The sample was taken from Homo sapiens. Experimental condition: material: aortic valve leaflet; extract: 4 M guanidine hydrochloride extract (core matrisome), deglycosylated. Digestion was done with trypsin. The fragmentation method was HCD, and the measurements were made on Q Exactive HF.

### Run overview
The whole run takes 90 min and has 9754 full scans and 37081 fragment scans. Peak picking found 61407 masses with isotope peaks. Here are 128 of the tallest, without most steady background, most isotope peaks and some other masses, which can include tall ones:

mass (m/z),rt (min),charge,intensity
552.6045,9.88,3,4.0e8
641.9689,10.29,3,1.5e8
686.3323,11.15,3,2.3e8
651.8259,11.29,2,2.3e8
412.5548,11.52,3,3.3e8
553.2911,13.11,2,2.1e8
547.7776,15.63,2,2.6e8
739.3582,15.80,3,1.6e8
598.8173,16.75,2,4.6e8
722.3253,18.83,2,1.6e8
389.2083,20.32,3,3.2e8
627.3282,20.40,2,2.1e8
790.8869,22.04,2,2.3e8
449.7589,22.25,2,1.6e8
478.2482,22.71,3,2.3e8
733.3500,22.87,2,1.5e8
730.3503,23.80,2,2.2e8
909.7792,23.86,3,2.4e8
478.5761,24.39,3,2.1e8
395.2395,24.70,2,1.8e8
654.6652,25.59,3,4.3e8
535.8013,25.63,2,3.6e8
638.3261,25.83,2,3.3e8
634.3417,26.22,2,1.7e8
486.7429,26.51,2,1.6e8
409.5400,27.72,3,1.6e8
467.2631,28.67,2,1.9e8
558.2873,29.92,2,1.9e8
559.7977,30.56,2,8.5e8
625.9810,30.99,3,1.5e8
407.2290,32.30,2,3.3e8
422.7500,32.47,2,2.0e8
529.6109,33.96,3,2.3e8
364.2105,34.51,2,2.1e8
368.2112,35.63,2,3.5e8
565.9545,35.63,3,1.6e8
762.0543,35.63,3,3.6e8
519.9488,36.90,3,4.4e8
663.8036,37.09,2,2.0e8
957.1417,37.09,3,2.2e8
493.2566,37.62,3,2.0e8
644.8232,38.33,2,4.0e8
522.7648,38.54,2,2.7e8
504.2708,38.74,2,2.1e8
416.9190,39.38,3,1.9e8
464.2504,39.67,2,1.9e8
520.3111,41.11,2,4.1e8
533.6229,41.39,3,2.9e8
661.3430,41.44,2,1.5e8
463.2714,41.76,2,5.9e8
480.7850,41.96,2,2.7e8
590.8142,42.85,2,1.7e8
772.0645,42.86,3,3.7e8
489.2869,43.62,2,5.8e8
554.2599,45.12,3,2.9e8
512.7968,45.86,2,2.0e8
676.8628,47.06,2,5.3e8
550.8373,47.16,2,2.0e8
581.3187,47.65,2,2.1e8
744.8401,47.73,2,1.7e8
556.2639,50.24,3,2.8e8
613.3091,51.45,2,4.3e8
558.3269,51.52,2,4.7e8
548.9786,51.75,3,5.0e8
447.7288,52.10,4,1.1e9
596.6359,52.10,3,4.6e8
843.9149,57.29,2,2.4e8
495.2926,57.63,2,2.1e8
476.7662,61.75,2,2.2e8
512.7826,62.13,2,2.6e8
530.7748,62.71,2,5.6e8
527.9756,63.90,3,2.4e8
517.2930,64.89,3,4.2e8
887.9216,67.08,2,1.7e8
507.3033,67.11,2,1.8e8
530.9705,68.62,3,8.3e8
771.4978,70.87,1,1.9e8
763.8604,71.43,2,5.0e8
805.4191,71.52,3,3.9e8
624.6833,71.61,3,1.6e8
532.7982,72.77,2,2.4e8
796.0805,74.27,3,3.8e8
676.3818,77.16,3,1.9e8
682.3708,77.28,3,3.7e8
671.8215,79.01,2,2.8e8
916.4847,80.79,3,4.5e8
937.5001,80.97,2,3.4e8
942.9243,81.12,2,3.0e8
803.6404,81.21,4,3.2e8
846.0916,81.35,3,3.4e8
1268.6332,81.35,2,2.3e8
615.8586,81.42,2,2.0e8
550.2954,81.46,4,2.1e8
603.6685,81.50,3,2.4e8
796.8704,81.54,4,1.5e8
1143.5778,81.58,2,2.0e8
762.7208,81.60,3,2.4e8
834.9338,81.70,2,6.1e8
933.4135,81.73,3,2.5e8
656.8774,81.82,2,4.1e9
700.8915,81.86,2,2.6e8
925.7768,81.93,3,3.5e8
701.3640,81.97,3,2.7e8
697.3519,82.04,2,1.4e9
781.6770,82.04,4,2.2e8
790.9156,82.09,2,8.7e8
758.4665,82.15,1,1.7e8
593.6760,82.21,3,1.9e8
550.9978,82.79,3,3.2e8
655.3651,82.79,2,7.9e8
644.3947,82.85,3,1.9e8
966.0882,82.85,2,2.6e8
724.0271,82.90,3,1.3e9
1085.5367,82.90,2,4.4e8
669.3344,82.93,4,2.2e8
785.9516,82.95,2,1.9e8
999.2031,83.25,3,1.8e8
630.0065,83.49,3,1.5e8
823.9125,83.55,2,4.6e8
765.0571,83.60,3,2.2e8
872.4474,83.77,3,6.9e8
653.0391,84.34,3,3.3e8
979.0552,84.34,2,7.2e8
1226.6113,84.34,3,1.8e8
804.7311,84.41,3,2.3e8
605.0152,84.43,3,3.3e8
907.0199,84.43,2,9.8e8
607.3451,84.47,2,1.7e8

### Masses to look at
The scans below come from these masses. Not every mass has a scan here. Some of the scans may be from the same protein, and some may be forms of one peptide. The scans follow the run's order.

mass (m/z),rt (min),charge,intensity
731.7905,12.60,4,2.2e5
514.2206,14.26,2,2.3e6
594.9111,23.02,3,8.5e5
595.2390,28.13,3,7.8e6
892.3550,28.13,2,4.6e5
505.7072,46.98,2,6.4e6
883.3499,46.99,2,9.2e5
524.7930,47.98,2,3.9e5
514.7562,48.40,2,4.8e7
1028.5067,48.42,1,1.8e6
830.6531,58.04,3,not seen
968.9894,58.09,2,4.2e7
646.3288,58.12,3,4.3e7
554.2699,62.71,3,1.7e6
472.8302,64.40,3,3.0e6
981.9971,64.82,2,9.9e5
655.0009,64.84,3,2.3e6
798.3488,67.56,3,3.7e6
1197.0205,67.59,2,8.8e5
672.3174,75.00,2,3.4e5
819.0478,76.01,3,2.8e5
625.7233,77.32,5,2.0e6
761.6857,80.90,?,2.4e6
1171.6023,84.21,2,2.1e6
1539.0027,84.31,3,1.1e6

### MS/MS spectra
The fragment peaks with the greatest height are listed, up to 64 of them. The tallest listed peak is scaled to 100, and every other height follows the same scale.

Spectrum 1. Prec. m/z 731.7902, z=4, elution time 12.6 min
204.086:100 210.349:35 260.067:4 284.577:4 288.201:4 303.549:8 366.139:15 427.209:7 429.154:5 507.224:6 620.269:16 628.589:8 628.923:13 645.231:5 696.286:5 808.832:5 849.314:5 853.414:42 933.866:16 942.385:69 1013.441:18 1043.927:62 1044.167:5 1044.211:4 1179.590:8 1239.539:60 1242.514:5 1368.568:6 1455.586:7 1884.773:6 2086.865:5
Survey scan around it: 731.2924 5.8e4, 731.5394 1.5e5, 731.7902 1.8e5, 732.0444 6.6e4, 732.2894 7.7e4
Fragment annotation:
204.086: oxonium HexNAc
942.385: Y0++
1043.927: Y1++
1239.539: y10
853.414: y7
1013.441: y8
620.269: y10++
366.139: oxonium HexHexNAc
628.923: Y0+++ 13C
628.589: Y0+++
1455.586: y12
427.209: y7++
507.224: y8++
1368.568: y11
645.231: b6
696.286: Y1+++
2086.865: Y1
429.154: b4
288.201: y2
Call: GPNC[Carbamidomethyl]SEPEC[Carbamidomethyl]PGNC[Carbamidomethyl]HLR with an N-glycan of about 1038 Da, composition not settled, taking the precursor as the M+2 isotope peak [probable, 90%]
From: Tenascin (TNC, P24821)

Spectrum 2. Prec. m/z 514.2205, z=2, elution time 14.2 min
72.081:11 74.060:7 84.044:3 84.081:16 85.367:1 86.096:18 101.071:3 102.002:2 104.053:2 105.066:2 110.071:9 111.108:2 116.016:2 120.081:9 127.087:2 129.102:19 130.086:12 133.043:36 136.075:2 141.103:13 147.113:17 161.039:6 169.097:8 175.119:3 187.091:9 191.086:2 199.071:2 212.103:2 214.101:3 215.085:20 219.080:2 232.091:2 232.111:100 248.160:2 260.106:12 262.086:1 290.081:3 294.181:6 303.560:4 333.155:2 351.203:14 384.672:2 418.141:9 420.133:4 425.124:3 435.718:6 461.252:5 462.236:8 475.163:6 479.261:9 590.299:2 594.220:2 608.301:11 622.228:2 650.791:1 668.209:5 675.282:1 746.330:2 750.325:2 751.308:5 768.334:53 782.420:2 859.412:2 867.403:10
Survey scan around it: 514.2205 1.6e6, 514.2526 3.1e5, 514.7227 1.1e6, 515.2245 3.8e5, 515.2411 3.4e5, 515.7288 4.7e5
Fragment annotation:
232.111: a2
768.334: y6
133.043: a1
129.102: y1-H2O
147.113: y1
84.081: immonium K-NH3
351.203: y3
260.106: b2
130.086: y1-NH3
608.301: y5
72.081: immonium V
867.403: y7
120.081: immonium F
479.261: y4
418.141: int C[Carbamidomethyl]EQ
462.236: y4-NH3
294.181: y2
475.163: int C[Carbamidomethyl]EQG
751.308: y6-NH3
461.252: y4-H2O
420.133: b3
290.081: int C[Carbamidomethyl]E
84.044: immonium E-H2O
101.071: immonium Q
750.325: y6-H2O
590.299: y5-H2O
384.672: y6++
333.155: int QGF
262.086: int C[Carbamidomethyl]E-CO
Call: C[Carbamidomethyl]VC[Carbamidomethyl]EQGFK [confident, 99%]
From: Tenascin (TNC, P24821)

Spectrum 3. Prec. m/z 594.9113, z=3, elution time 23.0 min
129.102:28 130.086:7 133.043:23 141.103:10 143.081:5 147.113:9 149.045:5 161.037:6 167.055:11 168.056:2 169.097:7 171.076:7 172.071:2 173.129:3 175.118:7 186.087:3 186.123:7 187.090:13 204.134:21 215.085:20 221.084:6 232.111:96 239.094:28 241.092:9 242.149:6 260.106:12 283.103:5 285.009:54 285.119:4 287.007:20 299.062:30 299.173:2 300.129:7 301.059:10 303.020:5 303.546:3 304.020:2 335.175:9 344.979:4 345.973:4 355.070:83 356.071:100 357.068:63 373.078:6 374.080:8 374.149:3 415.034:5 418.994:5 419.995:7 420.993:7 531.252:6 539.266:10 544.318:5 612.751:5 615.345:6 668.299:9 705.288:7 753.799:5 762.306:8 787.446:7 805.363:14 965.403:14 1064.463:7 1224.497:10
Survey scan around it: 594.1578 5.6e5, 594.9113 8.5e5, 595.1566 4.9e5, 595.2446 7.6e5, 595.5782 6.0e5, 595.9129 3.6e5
Fragment annotation:
232.111: a2
129.102: y1-H2O
133.043: a1
204.134: y2
805.363: y7
965.403: y8
260.106: b2
1224.497: y10
539.266: y5
147.113: y1
335.175: y3
762.306: y13++
1064.463: y9
130.086: y1-NH3
186.123: y2-H2O
705.288: y12++
300.129: int NGQ
612.751: y10++
753.799: y13-NH3++
374.149: b3
Call: C[Carbamidomethyl]VNGQC[Carbamidomethyl]VC[Carbamidomethyl]HEGFMGK [confident, 99%]
From: Tenascin (TNC, P24821)

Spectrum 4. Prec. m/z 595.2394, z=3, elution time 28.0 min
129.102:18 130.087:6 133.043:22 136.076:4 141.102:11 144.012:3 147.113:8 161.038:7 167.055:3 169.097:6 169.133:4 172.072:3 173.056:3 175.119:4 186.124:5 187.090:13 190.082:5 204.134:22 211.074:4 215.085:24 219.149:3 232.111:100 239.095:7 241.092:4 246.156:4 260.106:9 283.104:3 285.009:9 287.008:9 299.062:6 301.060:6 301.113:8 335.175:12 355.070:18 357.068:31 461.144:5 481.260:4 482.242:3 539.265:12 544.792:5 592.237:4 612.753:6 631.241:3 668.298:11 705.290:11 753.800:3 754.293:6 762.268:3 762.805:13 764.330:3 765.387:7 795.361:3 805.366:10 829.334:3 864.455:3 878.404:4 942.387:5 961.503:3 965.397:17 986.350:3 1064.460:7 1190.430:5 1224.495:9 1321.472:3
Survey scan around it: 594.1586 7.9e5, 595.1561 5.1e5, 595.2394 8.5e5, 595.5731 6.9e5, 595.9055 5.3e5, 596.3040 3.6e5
Against scan 3, the neutral mass is about 0.98 Da heavier. Shared peaks include scan 3's y3, y5, y7, y8, y9, y10, y10++ and y12++. Shifted by that mass, divided by the ion's charge: scan 3's y13++ to 762.805.
Fragment annotation:
232.111: a2
204.134: y2
133.043: a1
129.102: y1-H2O
965.397: y8
762.805: y13++
335.175: y3
539.265: y5
705.290: y12++
805.366: y7
1224.495: y10
260.106: b2
147.113: y1
301.113: int N[Deamidated]GQ
1064.460: y9
130.087: y1-NH3
754.293: y13-NH3++
612.753: y10++
461.144: int N[Deamidated]GQC[Carbamidomethyl]
186.124: y2-H2O
753.800: y13-H2O++
173.056: int N[Deamidated]G
482.242: y4
Call: C[Carbamidomethyl]VN[Deamidated]GQC[Carbamidomethyl]VC[Carbamidomethyl]HEGFMGK [confident, 98%]
From: Tenascin (TNC, P24821)

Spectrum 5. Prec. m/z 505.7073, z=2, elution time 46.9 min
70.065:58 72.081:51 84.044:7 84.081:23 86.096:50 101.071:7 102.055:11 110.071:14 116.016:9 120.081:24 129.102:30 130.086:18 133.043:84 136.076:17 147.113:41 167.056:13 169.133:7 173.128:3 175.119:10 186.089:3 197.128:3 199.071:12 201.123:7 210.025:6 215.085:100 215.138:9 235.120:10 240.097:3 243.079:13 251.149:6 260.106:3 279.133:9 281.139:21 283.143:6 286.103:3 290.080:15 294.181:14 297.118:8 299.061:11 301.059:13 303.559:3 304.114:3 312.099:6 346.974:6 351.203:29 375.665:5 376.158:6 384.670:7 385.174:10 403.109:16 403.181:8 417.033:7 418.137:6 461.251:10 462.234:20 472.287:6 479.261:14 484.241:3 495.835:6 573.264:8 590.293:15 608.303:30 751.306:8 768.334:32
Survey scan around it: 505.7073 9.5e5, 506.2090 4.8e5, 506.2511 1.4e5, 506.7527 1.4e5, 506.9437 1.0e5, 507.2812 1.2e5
Relative to scan 2, the neutral mass is about 17.03 Da lighter. The peaks in common include scan 2's y1, y2, y3, y4, y5, y6 and y6++. Moved by the same mass: that scan's b2 to 243.079, b3 to 403.109.
Fragment annotation:
215.085: a2
133.043: immonium C(cam)
72.081: immonium V
147.113: y1
768.334: y6
129.102: y1-H2O
608.303: y5
351.203: y3
120.081: immonium F
84.081: immonium K-NH3
462.234: y4-NH3
130.086: y1-NH3
403.109: b3
590.293: y5-H2O
290.080: int C[Carbamidomethyl]E
294.181: y2
479.261: y4
243.079: b2
102.055: immonium E
461.251: y4-H2O
116.016: a1
751.306: y6-NH3
84.044: immonium E-H2O
384.670: y6++
101.071: immonium Q
376.158: y6-NH3++
418.137: int C[Carbamidomethyl]EQ
375.665: y6-H2O++
260.106: int VC[Carbamidomethyl]
186.089: int QG
Call: C[Pyro-carbamidomethyl]VC[Carbamidomethyl]EQGFK [likely, 75%]; else other [unlikely, 25%]
From: Tenascin (TNC, P24821), if the peptide is right

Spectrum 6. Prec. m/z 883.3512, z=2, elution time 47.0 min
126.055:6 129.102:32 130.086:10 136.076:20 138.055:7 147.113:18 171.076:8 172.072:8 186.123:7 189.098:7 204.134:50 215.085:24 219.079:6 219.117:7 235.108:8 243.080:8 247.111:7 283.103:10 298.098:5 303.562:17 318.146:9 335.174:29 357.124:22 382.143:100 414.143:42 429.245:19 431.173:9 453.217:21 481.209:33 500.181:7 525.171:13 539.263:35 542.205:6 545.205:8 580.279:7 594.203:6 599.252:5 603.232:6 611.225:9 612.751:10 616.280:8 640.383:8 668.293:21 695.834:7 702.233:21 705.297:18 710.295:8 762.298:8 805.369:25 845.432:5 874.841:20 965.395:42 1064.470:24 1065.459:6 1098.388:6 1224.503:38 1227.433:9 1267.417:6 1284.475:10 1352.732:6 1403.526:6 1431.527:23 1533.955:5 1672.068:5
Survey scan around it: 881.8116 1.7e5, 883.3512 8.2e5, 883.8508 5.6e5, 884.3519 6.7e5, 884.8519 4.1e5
Relative to scan 3, the neutral mass is about 17.02 Da lighter. Shared peaks include that scan's y3, y5, y7, y8, y9, y10, y10++ and y12++. Moved by the same mass: that scan's b2 to 243.080, b3 to 357.124.
Fragment annotation:
204.134: y2
414.143: b4
965.395: y8
1224.503: y10
539.263: y5
129.102: y1-H2O
335.174: y3
805.369: y7
215.085: a2
1064.470: y9
1431.527: b12
357.124: b3
702.233: b6
874.841: prec-NH3++
147.113: y1
705.297: y12++
525.171: b5-NH3
612.751: y10++
130.086: y1-NH3
1284.475: b11
318.146: y3-NH3
1227.433: b10
172.072: int NG
243.080: b2
186.123: y2-H2O
1098.388: b9
1403.526: a12
542.205: b5
1267.417: b11-NH3
298.098: int C[Carbamidomethyl]H
Call: C[Pyro-carbamidomethyl]VNGQC[Carbamidomethyl]VC[Carbamidomethyl]HEGFMGK [likely, 75%]; else other [unlikely, 25%]
From: Tenascin (TNC, P24821), if the peptide is right

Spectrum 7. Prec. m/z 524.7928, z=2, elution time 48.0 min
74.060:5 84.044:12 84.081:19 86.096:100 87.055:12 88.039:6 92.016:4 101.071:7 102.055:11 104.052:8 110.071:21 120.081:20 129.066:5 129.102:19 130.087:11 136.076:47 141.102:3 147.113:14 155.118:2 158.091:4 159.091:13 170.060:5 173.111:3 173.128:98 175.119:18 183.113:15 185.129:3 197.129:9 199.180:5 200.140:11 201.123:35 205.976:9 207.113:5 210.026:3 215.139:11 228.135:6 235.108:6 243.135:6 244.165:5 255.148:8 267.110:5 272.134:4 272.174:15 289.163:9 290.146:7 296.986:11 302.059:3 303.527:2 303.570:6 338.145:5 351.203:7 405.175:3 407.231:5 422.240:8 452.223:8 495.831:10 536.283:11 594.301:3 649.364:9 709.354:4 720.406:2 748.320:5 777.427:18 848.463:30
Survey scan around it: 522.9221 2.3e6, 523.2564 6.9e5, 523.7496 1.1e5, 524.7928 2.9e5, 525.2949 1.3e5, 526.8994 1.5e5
Fragment annotation:
86.096: immonium L/I
173.128: a2
201.123: b2
848.463: y9
120.081: immonium F
84.081: immonium K-NH3
129.102: y1-H2O
777.427: y8
183.113: b2-H2O
147.113: y1
87.055: immonium N
130.087: y1-NH3
200.140: int LN-CO
536.283: y5
649.364: y6
422.240: y4
351.203: y3
101.071: int AG-CO
228.135: int LN
244.165: a3
129.066: int AG
185.129: int LA
720.406: y7
Call: SLAGALNAGFK [confident, 99%]
From: Glial fibrillary acidic protein (GFAP, P14136)

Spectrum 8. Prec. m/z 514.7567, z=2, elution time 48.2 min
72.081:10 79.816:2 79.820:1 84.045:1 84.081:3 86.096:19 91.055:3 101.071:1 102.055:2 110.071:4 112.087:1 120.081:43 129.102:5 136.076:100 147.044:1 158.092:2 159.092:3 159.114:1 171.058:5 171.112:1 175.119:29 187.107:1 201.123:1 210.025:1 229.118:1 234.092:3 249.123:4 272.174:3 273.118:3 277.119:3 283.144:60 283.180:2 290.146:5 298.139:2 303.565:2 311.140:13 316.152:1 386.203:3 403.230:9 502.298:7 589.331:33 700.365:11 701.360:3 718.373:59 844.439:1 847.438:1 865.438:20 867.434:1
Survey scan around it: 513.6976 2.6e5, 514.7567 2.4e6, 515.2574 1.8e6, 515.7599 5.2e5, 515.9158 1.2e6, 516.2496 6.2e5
Fragment annotation:
136.076: immonium Y
283.144: a2
718.373: y6
120.081: immonium F
589.331: y5
175.119: y1
865.438: y7
86.096: immonium L/I
311.140: b2
700.365: y6-H2O
72.081: immonium V
403.230: y3
502.298: y4
290.146: y2
249.123: int FE-CO
386.203: y3-NH3
277.119: int FE
273.118: y2-NH3
102.055: immonium E
158.092: y1-NH3
298.139: int ESV-H2O
229.118: int LD
112.087: immonium R-NH3
201.123: int LD-CO
847.438: y7-H2O
316.152: int ESV
187.107: int SV
159.114: int SV-CO
84.045: immonium E-H2O
Call: YFESVLDR [confident, 99%]
From: Dermatopontin (DPT, Q07507)

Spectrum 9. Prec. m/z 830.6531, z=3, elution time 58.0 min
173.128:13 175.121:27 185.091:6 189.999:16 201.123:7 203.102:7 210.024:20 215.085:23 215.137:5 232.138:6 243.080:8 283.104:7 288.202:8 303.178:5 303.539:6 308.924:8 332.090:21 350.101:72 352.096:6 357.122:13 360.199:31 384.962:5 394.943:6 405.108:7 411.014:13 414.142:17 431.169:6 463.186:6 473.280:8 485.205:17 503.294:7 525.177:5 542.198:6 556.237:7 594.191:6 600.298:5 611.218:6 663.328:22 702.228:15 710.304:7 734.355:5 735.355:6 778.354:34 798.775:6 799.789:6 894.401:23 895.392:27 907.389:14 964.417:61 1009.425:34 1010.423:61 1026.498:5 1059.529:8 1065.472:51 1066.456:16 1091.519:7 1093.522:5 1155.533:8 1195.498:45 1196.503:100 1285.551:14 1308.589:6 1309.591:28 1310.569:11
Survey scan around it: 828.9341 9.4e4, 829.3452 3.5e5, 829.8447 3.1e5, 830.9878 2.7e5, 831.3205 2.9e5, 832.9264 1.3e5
Fragment annotation:
964.417: y8
1065.472: y9
778.354: y6
175.121: y1
215.085: a2
663.328: y5
414.142: b4
702.228: b6
907.389: y7
1285.551: y11
357.122: b3
288.202: y2
243.080: b2
503.294: y4
405.108: int C[Carbamidomethyl]DE
542.198: b5
525.177: b5-NH3
Call: C[Pyro-carbamidomethyl]VNGQC[Carbamidomethyl]VC[Carbamidomethyl]DEGYTGEDC[Carbamidomethyl]SQLR [likely, 75%]; else other [unlikely, 25%]
From: Tenascin (TNC, P24821), if the peptide is right

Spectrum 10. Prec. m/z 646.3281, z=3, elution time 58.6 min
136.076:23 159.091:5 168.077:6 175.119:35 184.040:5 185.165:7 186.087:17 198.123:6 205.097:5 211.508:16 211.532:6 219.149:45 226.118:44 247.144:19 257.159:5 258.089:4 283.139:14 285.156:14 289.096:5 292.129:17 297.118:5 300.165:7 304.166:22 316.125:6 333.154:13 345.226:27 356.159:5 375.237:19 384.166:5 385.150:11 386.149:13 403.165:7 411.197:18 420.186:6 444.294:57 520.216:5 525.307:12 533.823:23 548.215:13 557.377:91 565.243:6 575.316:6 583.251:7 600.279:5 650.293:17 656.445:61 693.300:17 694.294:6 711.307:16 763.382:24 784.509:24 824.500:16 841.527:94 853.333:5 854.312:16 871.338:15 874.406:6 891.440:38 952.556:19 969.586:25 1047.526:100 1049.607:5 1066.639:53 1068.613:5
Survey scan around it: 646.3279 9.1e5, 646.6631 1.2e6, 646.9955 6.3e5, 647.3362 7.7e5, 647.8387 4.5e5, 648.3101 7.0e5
Fragment annotation:
841.527: y8
557.377: y5
656.445: y6
444.294: y4
1066.639: y10
226.118: int PQ
175.119: y1
345.226: y3
969.586: y9
784.509: y7
533.823: y10++
136.076: immonium Y
952.556: y9-NH3
411.197: int PQGQ
186.087: b2
292.129: int YQ
693.300: b6-H2O
854.312: b7-NH3
711.307: b6
824.500: y8-NH3
871.338: b7
283.139: int PQG
285.156: int GQV
333.154: b3
386.149: int QC[Carbamidomethyl]P
525.307: y10-NH3++
403.165: b4-NH3
583.251: b5
565.243: b5-H2O
168.077: b2-H2O
316.125: b3-NH3
420.186: b4
198.123: int PQ-CO
853.333: b7-H2O
1049.607: y10-NH3
205.097: int GF
257.159: y2-NH3
289.096: int QC[Carbamidomethyl]
258.089: int C[Carbamidomethyl]P
Call: QGFSYQC[Carbamidomethyl]PQGQVIVAVR [confident, 99%]
From: Dermatopontin (DPT, Q07507)

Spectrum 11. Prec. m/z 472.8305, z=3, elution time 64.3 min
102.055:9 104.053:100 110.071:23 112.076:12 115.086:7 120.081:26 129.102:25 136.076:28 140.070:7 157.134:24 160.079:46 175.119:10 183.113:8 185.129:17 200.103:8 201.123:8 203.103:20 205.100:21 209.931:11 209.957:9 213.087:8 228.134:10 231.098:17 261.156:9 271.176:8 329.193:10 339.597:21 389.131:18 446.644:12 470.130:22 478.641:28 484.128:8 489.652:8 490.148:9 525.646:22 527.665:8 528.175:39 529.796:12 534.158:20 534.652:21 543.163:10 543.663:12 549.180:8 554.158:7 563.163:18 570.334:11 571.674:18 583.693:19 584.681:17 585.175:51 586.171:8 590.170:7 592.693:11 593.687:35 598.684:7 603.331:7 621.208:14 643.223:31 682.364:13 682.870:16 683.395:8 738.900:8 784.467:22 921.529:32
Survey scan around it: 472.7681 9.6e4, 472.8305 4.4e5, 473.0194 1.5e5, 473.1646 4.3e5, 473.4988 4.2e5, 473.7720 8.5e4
Fragment annotation:
104.053: immonium M
136.076: immonium Y
120.081: immonium F
205.100: a2
102.055: immonium E
Call: MTEYDC[Carbamidomethyl]EFANV + a calcium ion in place of two protons (+37.947 Da) (site open) [possible, 40%]; else other [possible, 60%]
From: Dermatopontin (DPT, Q07507), if the peptide is right

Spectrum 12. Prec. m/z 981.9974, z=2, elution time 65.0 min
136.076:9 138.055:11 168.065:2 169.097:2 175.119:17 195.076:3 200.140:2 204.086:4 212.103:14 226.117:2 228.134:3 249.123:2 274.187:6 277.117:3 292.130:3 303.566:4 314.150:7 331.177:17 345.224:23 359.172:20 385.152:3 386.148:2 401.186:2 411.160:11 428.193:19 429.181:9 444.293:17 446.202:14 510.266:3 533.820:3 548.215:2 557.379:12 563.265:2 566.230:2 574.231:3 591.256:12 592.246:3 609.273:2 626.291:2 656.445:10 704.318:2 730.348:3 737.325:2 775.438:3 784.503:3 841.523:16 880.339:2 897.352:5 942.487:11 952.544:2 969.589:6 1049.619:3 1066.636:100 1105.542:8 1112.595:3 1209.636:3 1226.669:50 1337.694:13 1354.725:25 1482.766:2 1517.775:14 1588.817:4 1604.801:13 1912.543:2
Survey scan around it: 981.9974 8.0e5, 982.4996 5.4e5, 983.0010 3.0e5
Against scan 10, this peptide measures about 26.02 Da heavier. The peaks in common include that scan's y4, y5, y6, y7, y8, y9, y10 and y10++. Shifted by that mass: scan 10's b2 to 212.103, b3 to 359.172, b4 to 446.202, b5 to 609.273, b6 to 737.325.
Fragment annotation:
1066.636: y10
1226.669: y11
1354.725: y12
345.224: y3
359.172: b3
428.193: b4-H2O
175.119: y1
331.177: a3
444.293: y4
841.523: y8
212.103: b2
446.202: b4
1517.775: y13
1337.694: y12-NH3
591.256: b5-H2O
557.379: y5
656.445: y6
136.076: immonium Y
429.181: b4-NH3
274.187: y2
969.589: y9
897.352: b7
228.134: int QV
195.076: b2-NH3
292.130: int YQ
510.266: int PQGQV
1209.636: y11-NH3
1049.619: y10-NH3
592.246: b5-NH3
784.503: y7
533.820: y10++
226.117: int PQ
609.273: b5
737.325: b6
386.148: int QC[Carbamidomethyl]P
200.140: int QV-CO
880.339: b7-NH3
Call: [Delta:H(2)C(2)]-QGFSYQC[Carbamidomethyl]PQGQVIVAVR [probable, 85%]; else other [unlikely, 15%]
From: Dermatopontin (DPT, Q07507)

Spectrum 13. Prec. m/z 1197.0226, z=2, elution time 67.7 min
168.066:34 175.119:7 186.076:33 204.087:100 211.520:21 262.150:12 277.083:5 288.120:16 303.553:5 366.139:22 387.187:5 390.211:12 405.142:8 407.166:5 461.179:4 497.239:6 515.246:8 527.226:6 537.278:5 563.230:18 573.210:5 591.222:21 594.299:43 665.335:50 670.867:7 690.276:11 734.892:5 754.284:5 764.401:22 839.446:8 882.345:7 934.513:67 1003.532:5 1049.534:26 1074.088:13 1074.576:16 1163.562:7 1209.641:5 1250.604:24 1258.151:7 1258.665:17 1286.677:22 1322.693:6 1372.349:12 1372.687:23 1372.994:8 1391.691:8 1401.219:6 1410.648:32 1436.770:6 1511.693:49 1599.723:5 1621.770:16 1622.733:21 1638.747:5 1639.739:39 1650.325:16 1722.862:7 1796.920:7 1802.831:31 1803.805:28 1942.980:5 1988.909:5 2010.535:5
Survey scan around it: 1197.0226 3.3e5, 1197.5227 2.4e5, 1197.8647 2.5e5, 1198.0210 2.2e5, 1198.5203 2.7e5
Fragment annotation:
934.513: y9
665.335: y6
1511.693: y14
594.299: y5
1639.739: y15
1410.648: y13
1802.831: y16
1049.534: y10
1250.604: y12
764.401: y7
1622.733: y15-NH3
591.222: b5
563.230: a5
1621.770: y15-H2O
262.150: y2
390.211: y3
405.142: b4
882.345: b7
1163.562: y11
175.119: y1
527.226: b5-CH4SO
573.210: b5-H2O
537.278: y4
754.284: b6
277.083: int M[Oxidation]E
1988.909: y17
Call: AGM[Oxidation]EWYQTC[Carbamidomethyl]SNN[Deamidated]GLVAGFQSR [confident, 98%]
From: Dermatopontin (DPT, Q07507)

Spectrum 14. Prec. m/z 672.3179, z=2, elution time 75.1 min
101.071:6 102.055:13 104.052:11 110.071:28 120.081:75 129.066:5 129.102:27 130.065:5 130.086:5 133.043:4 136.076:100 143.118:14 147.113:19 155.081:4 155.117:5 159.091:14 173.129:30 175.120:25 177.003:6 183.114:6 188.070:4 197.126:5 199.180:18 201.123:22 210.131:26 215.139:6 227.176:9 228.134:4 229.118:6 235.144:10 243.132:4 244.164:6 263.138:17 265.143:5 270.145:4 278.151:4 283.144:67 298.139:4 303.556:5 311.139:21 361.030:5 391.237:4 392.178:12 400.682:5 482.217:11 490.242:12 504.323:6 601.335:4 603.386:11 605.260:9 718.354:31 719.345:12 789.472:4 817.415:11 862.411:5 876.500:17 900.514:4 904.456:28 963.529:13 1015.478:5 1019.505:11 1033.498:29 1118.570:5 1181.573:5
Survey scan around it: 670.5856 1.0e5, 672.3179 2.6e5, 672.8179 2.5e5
Against scan 8, the neutral mass is about 315.12 Da heavier. The peaks in common include that scan's b2. Shifted by that mass: scan 8's y1 to 490.242 (y3 here), y3 to 718.354 (y5 here), y4 to 817.415 (y6 here), y5 to 904.456 (y7 here), y6 to 1033.498 (y8 here).
Fragment annotation:
136.076: immonium Y
120.081: immonium F
283.144: a2
718.354: y5
1033.498: y8
904.456: y7
201.123: int LD-CO
311.139: b2
159.091: immonium W
102.055: immonium E
490.242: y3
817.415: y6
229.118: int LD
1015.478: y8-H2O
Call: YFESVLDREW [confident, 99%]
From: Dermatopontin (DPT, Q07507)

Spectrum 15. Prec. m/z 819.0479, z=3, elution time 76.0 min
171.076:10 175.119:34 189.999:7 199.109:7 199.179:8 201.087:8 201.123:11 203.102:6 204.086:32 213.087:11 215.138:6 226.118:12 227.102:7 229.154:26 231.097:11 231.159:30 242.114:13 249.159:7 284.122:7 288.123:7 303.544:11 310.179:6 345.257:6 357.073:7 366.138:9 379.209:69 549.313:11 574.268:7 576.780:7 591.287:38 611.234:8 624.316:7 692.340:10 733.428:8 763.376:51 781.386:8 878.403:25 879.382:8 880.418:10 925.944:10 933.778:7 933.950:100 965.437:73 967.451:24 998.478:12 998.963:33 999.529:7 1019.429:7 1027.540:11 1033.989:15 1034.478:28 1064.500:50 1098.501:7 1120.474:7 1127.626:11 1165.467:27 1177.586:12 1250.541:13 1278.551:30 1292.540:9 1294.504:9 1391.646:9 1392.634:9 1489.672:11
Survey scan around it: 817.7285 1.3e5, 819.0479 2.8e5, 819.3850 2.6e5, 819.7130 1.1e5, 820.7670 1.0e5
Fragment annotation:
933.950: y17++
965.437: y9
379.209: y3
763.376: y7
1064.500: y10
591.287: y5
175.119: y1
1278.551: b12
1165.467: b11
878.403: y8
1033.989: y19++
242.114: b3-H2O
1177.586: y11
998.478: y18++
231.097: int TE
213.087: int PD
692.340: y6
1391.646: b13
201.087: int EA
227.102: int EP
1098.501: y20++
199.109: int TP
574.268: y5-NH3
288.123: int DAT
203.102: int TE-CO
Call: ASTEAEPEVDNLLVSDATPDGFR with a sodium ion in place of a proton (+21.982 Da) (unlocalised) [probable, 90%]
From: a variant or close relative of Tenascin (TNC, P24821)

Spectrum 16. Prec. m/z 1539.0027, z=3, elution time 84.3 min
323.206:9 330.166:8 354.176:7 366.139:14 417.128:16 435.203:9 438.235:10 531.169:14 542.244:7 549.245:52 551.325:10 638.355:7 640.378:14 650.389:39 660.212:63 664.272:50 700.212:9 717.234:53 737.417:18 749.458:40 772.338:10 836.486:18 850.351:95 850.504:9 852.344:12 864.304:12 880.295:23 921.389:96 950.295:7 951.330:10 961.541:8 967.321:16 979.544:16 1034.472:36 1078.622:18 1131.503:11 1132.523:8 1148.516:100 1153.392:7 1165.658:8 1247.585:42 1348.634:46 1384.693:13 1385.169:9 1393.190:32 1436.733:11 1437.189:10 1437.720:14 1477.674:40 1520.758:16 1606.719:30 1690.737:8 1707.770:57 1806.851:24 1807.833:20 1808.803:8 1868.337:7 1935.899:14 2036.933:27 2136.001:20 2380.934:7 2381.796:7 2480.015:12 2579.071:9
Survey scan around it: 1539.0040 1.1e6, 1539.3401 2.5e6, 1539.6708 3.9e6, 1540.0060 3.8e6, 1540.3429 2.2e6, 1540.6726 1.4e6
Fragment annotation:
1148.516: y9
921.389: y7
850.351: y6
660.212: b5
1707.770: y14
717.234: b6
549.245: y4
664.272: y5
1348.634: y11
1247.585: y10
1477.674: y12
650.389: int PPKDLV
1034.472: y8
1393.190: y24++
1606.719: y13
2036.933: y17
880.295: b7
2136.001: y18
417.128: b3
967.321: b8
531.169: b4
2480.015: b22
438.235: int PPKD
700.212: b6-NH3
435.203: y3
323.206: int PPK
2579.071: b23
1690.737: y14-NH3
330.166: int VTE
1153.392: b10
950.295: b8-NH3
2380.934: b21
Call: C[Pyro-carbamidomethyl]IC[Carbamidomethyl]NEGYSGEDC[Carbamidomethyl]SEVSPPKDLVVTEVTEETVNLAWDNEMR [likely, 75%]; else other [unlikely, 25%]
From: Tenascin (TNC, P24821), if the peptide is right

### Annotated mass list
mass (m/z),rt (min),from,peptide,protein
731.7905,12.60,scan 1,"GPNC[Carbamidomethyl]SEPEC[Carbamidomethyl]PGNC[Carbamidomethyl]HLR with an N-glycan of about 1038 Da, composition not settled, taking the precursor as the M+2 isotope peak",TNC
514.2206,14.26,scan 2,C[Carbamidomethyl]VC[Carbamidomethyl]EQGFK,TNC
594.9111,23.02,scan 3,C[Carbamidomethyl]VNGQC[Carbamidomethyl]VC[Carbamidomethyl]HEGFMGK,TNC
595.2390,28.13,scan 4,C[Carbamidomethyl]VN[Deamidated]GQC[Carbamidomethyl]VC[Carbamidomethyl]HEGFMGK,TNC
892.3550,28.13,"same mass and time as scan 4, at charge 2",C[Carbamidomethyl]VN[Deamidated]GQC[Carbamidomethyl]VC[Carbamidomethyl]HEGFMGK,TNC
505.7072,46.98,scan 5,C[Pyro-carbamidomethyl]VC[Carbamidomethyl]EQGFK (uncertain),"TNC, if the peptide is right"
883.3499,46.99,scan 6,C[Pyro-carbamidomethyl]VNGQC[Carbamidomethyl]VC[Carbamidomethyl]HEGFMGK (uncertain),"TNC, if the peptide is right"
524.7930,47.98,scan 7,SLAGALNAGFK,GFAP
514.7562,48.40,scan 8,YFESVLDR,DPT
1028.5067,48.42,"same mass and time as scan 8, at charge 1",YFESVLDR,DPT
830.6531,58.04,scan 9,C[Pyro-carbamidomethyl]VNGQC[Carbamidomethyl]VC[Carbamidomethyl]DEGYTGEDC[Carbamidomethyl]SQLR (uncertain),"TNC, if the peptide is right"
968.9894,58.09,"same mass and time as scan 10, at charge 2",QGFSYQC[Carbamidomethyl]PQGQVIVAVR,DPT
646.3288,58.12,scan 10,QGFSYQC[Carbamidomethyl]PQGQVIVAVR,DPT
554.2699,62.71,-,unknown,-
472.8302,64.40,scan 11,MTEYDC[Carbamidomethyl]EFANV with a calcium ion in place of two protons (+37.947 Da); the site is not settled (only a guess),"DPT, if the peptide is right"
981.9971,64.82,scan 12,[Delta:H(2)C(2)]-QGFSYQC[Carbamidomethyl]PQGQVIVAVR,DPT
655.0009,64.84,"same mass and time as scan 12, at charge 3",[Delta:H(2)C(2)]-QGFSYQC[Carbamidomethyl]PQGQVIVAVR,DPT
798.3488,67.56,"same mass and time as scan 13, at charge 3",AGM[Oxidation]EWYQTC[Carbamidomethyl]SNN[Deamidated]GLVAGFQSR,DPT
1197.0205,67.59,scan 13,AGM[Oxidation]EWYQTC[Carbamidomethyl]SNN[Deamidated]GLVAGFQSR,DPT
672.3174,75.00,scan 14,YFESVLDREW,DPT
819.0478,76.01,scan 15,ASTEAEPEVDNLLVSDATPDGFR with a sodium ion in place of a proton (+21.982 Da); the site is not settled,a variant or close relative of TNC
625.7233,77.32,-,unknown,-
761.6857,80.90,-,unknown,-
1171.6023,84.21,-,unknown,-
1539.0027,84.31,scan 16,C[Pyro-carbamidomethyl]IC[Carbamidomethyl]NEGYSGEDC[Carbamidomethyl]SEVSPPKDLVVTEVTEETVNLAWDNEMR (uncertain),"TNC, if the peptide is right"

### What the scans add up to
- Scans 1, 2, 3, 4 and 15: 4 peptides of Tenascin (TNC, P24821) or of its close relatives. Scans 5, 6, 9 and 16 may belong here too.
- Scans 8, 10, 12, 13 and 14: 4 peptides of Dermatopontin (DPT, Q07507). These scans cover residues 44-60 and 98-128 of its 201 residues. Scan 11 may belong here too.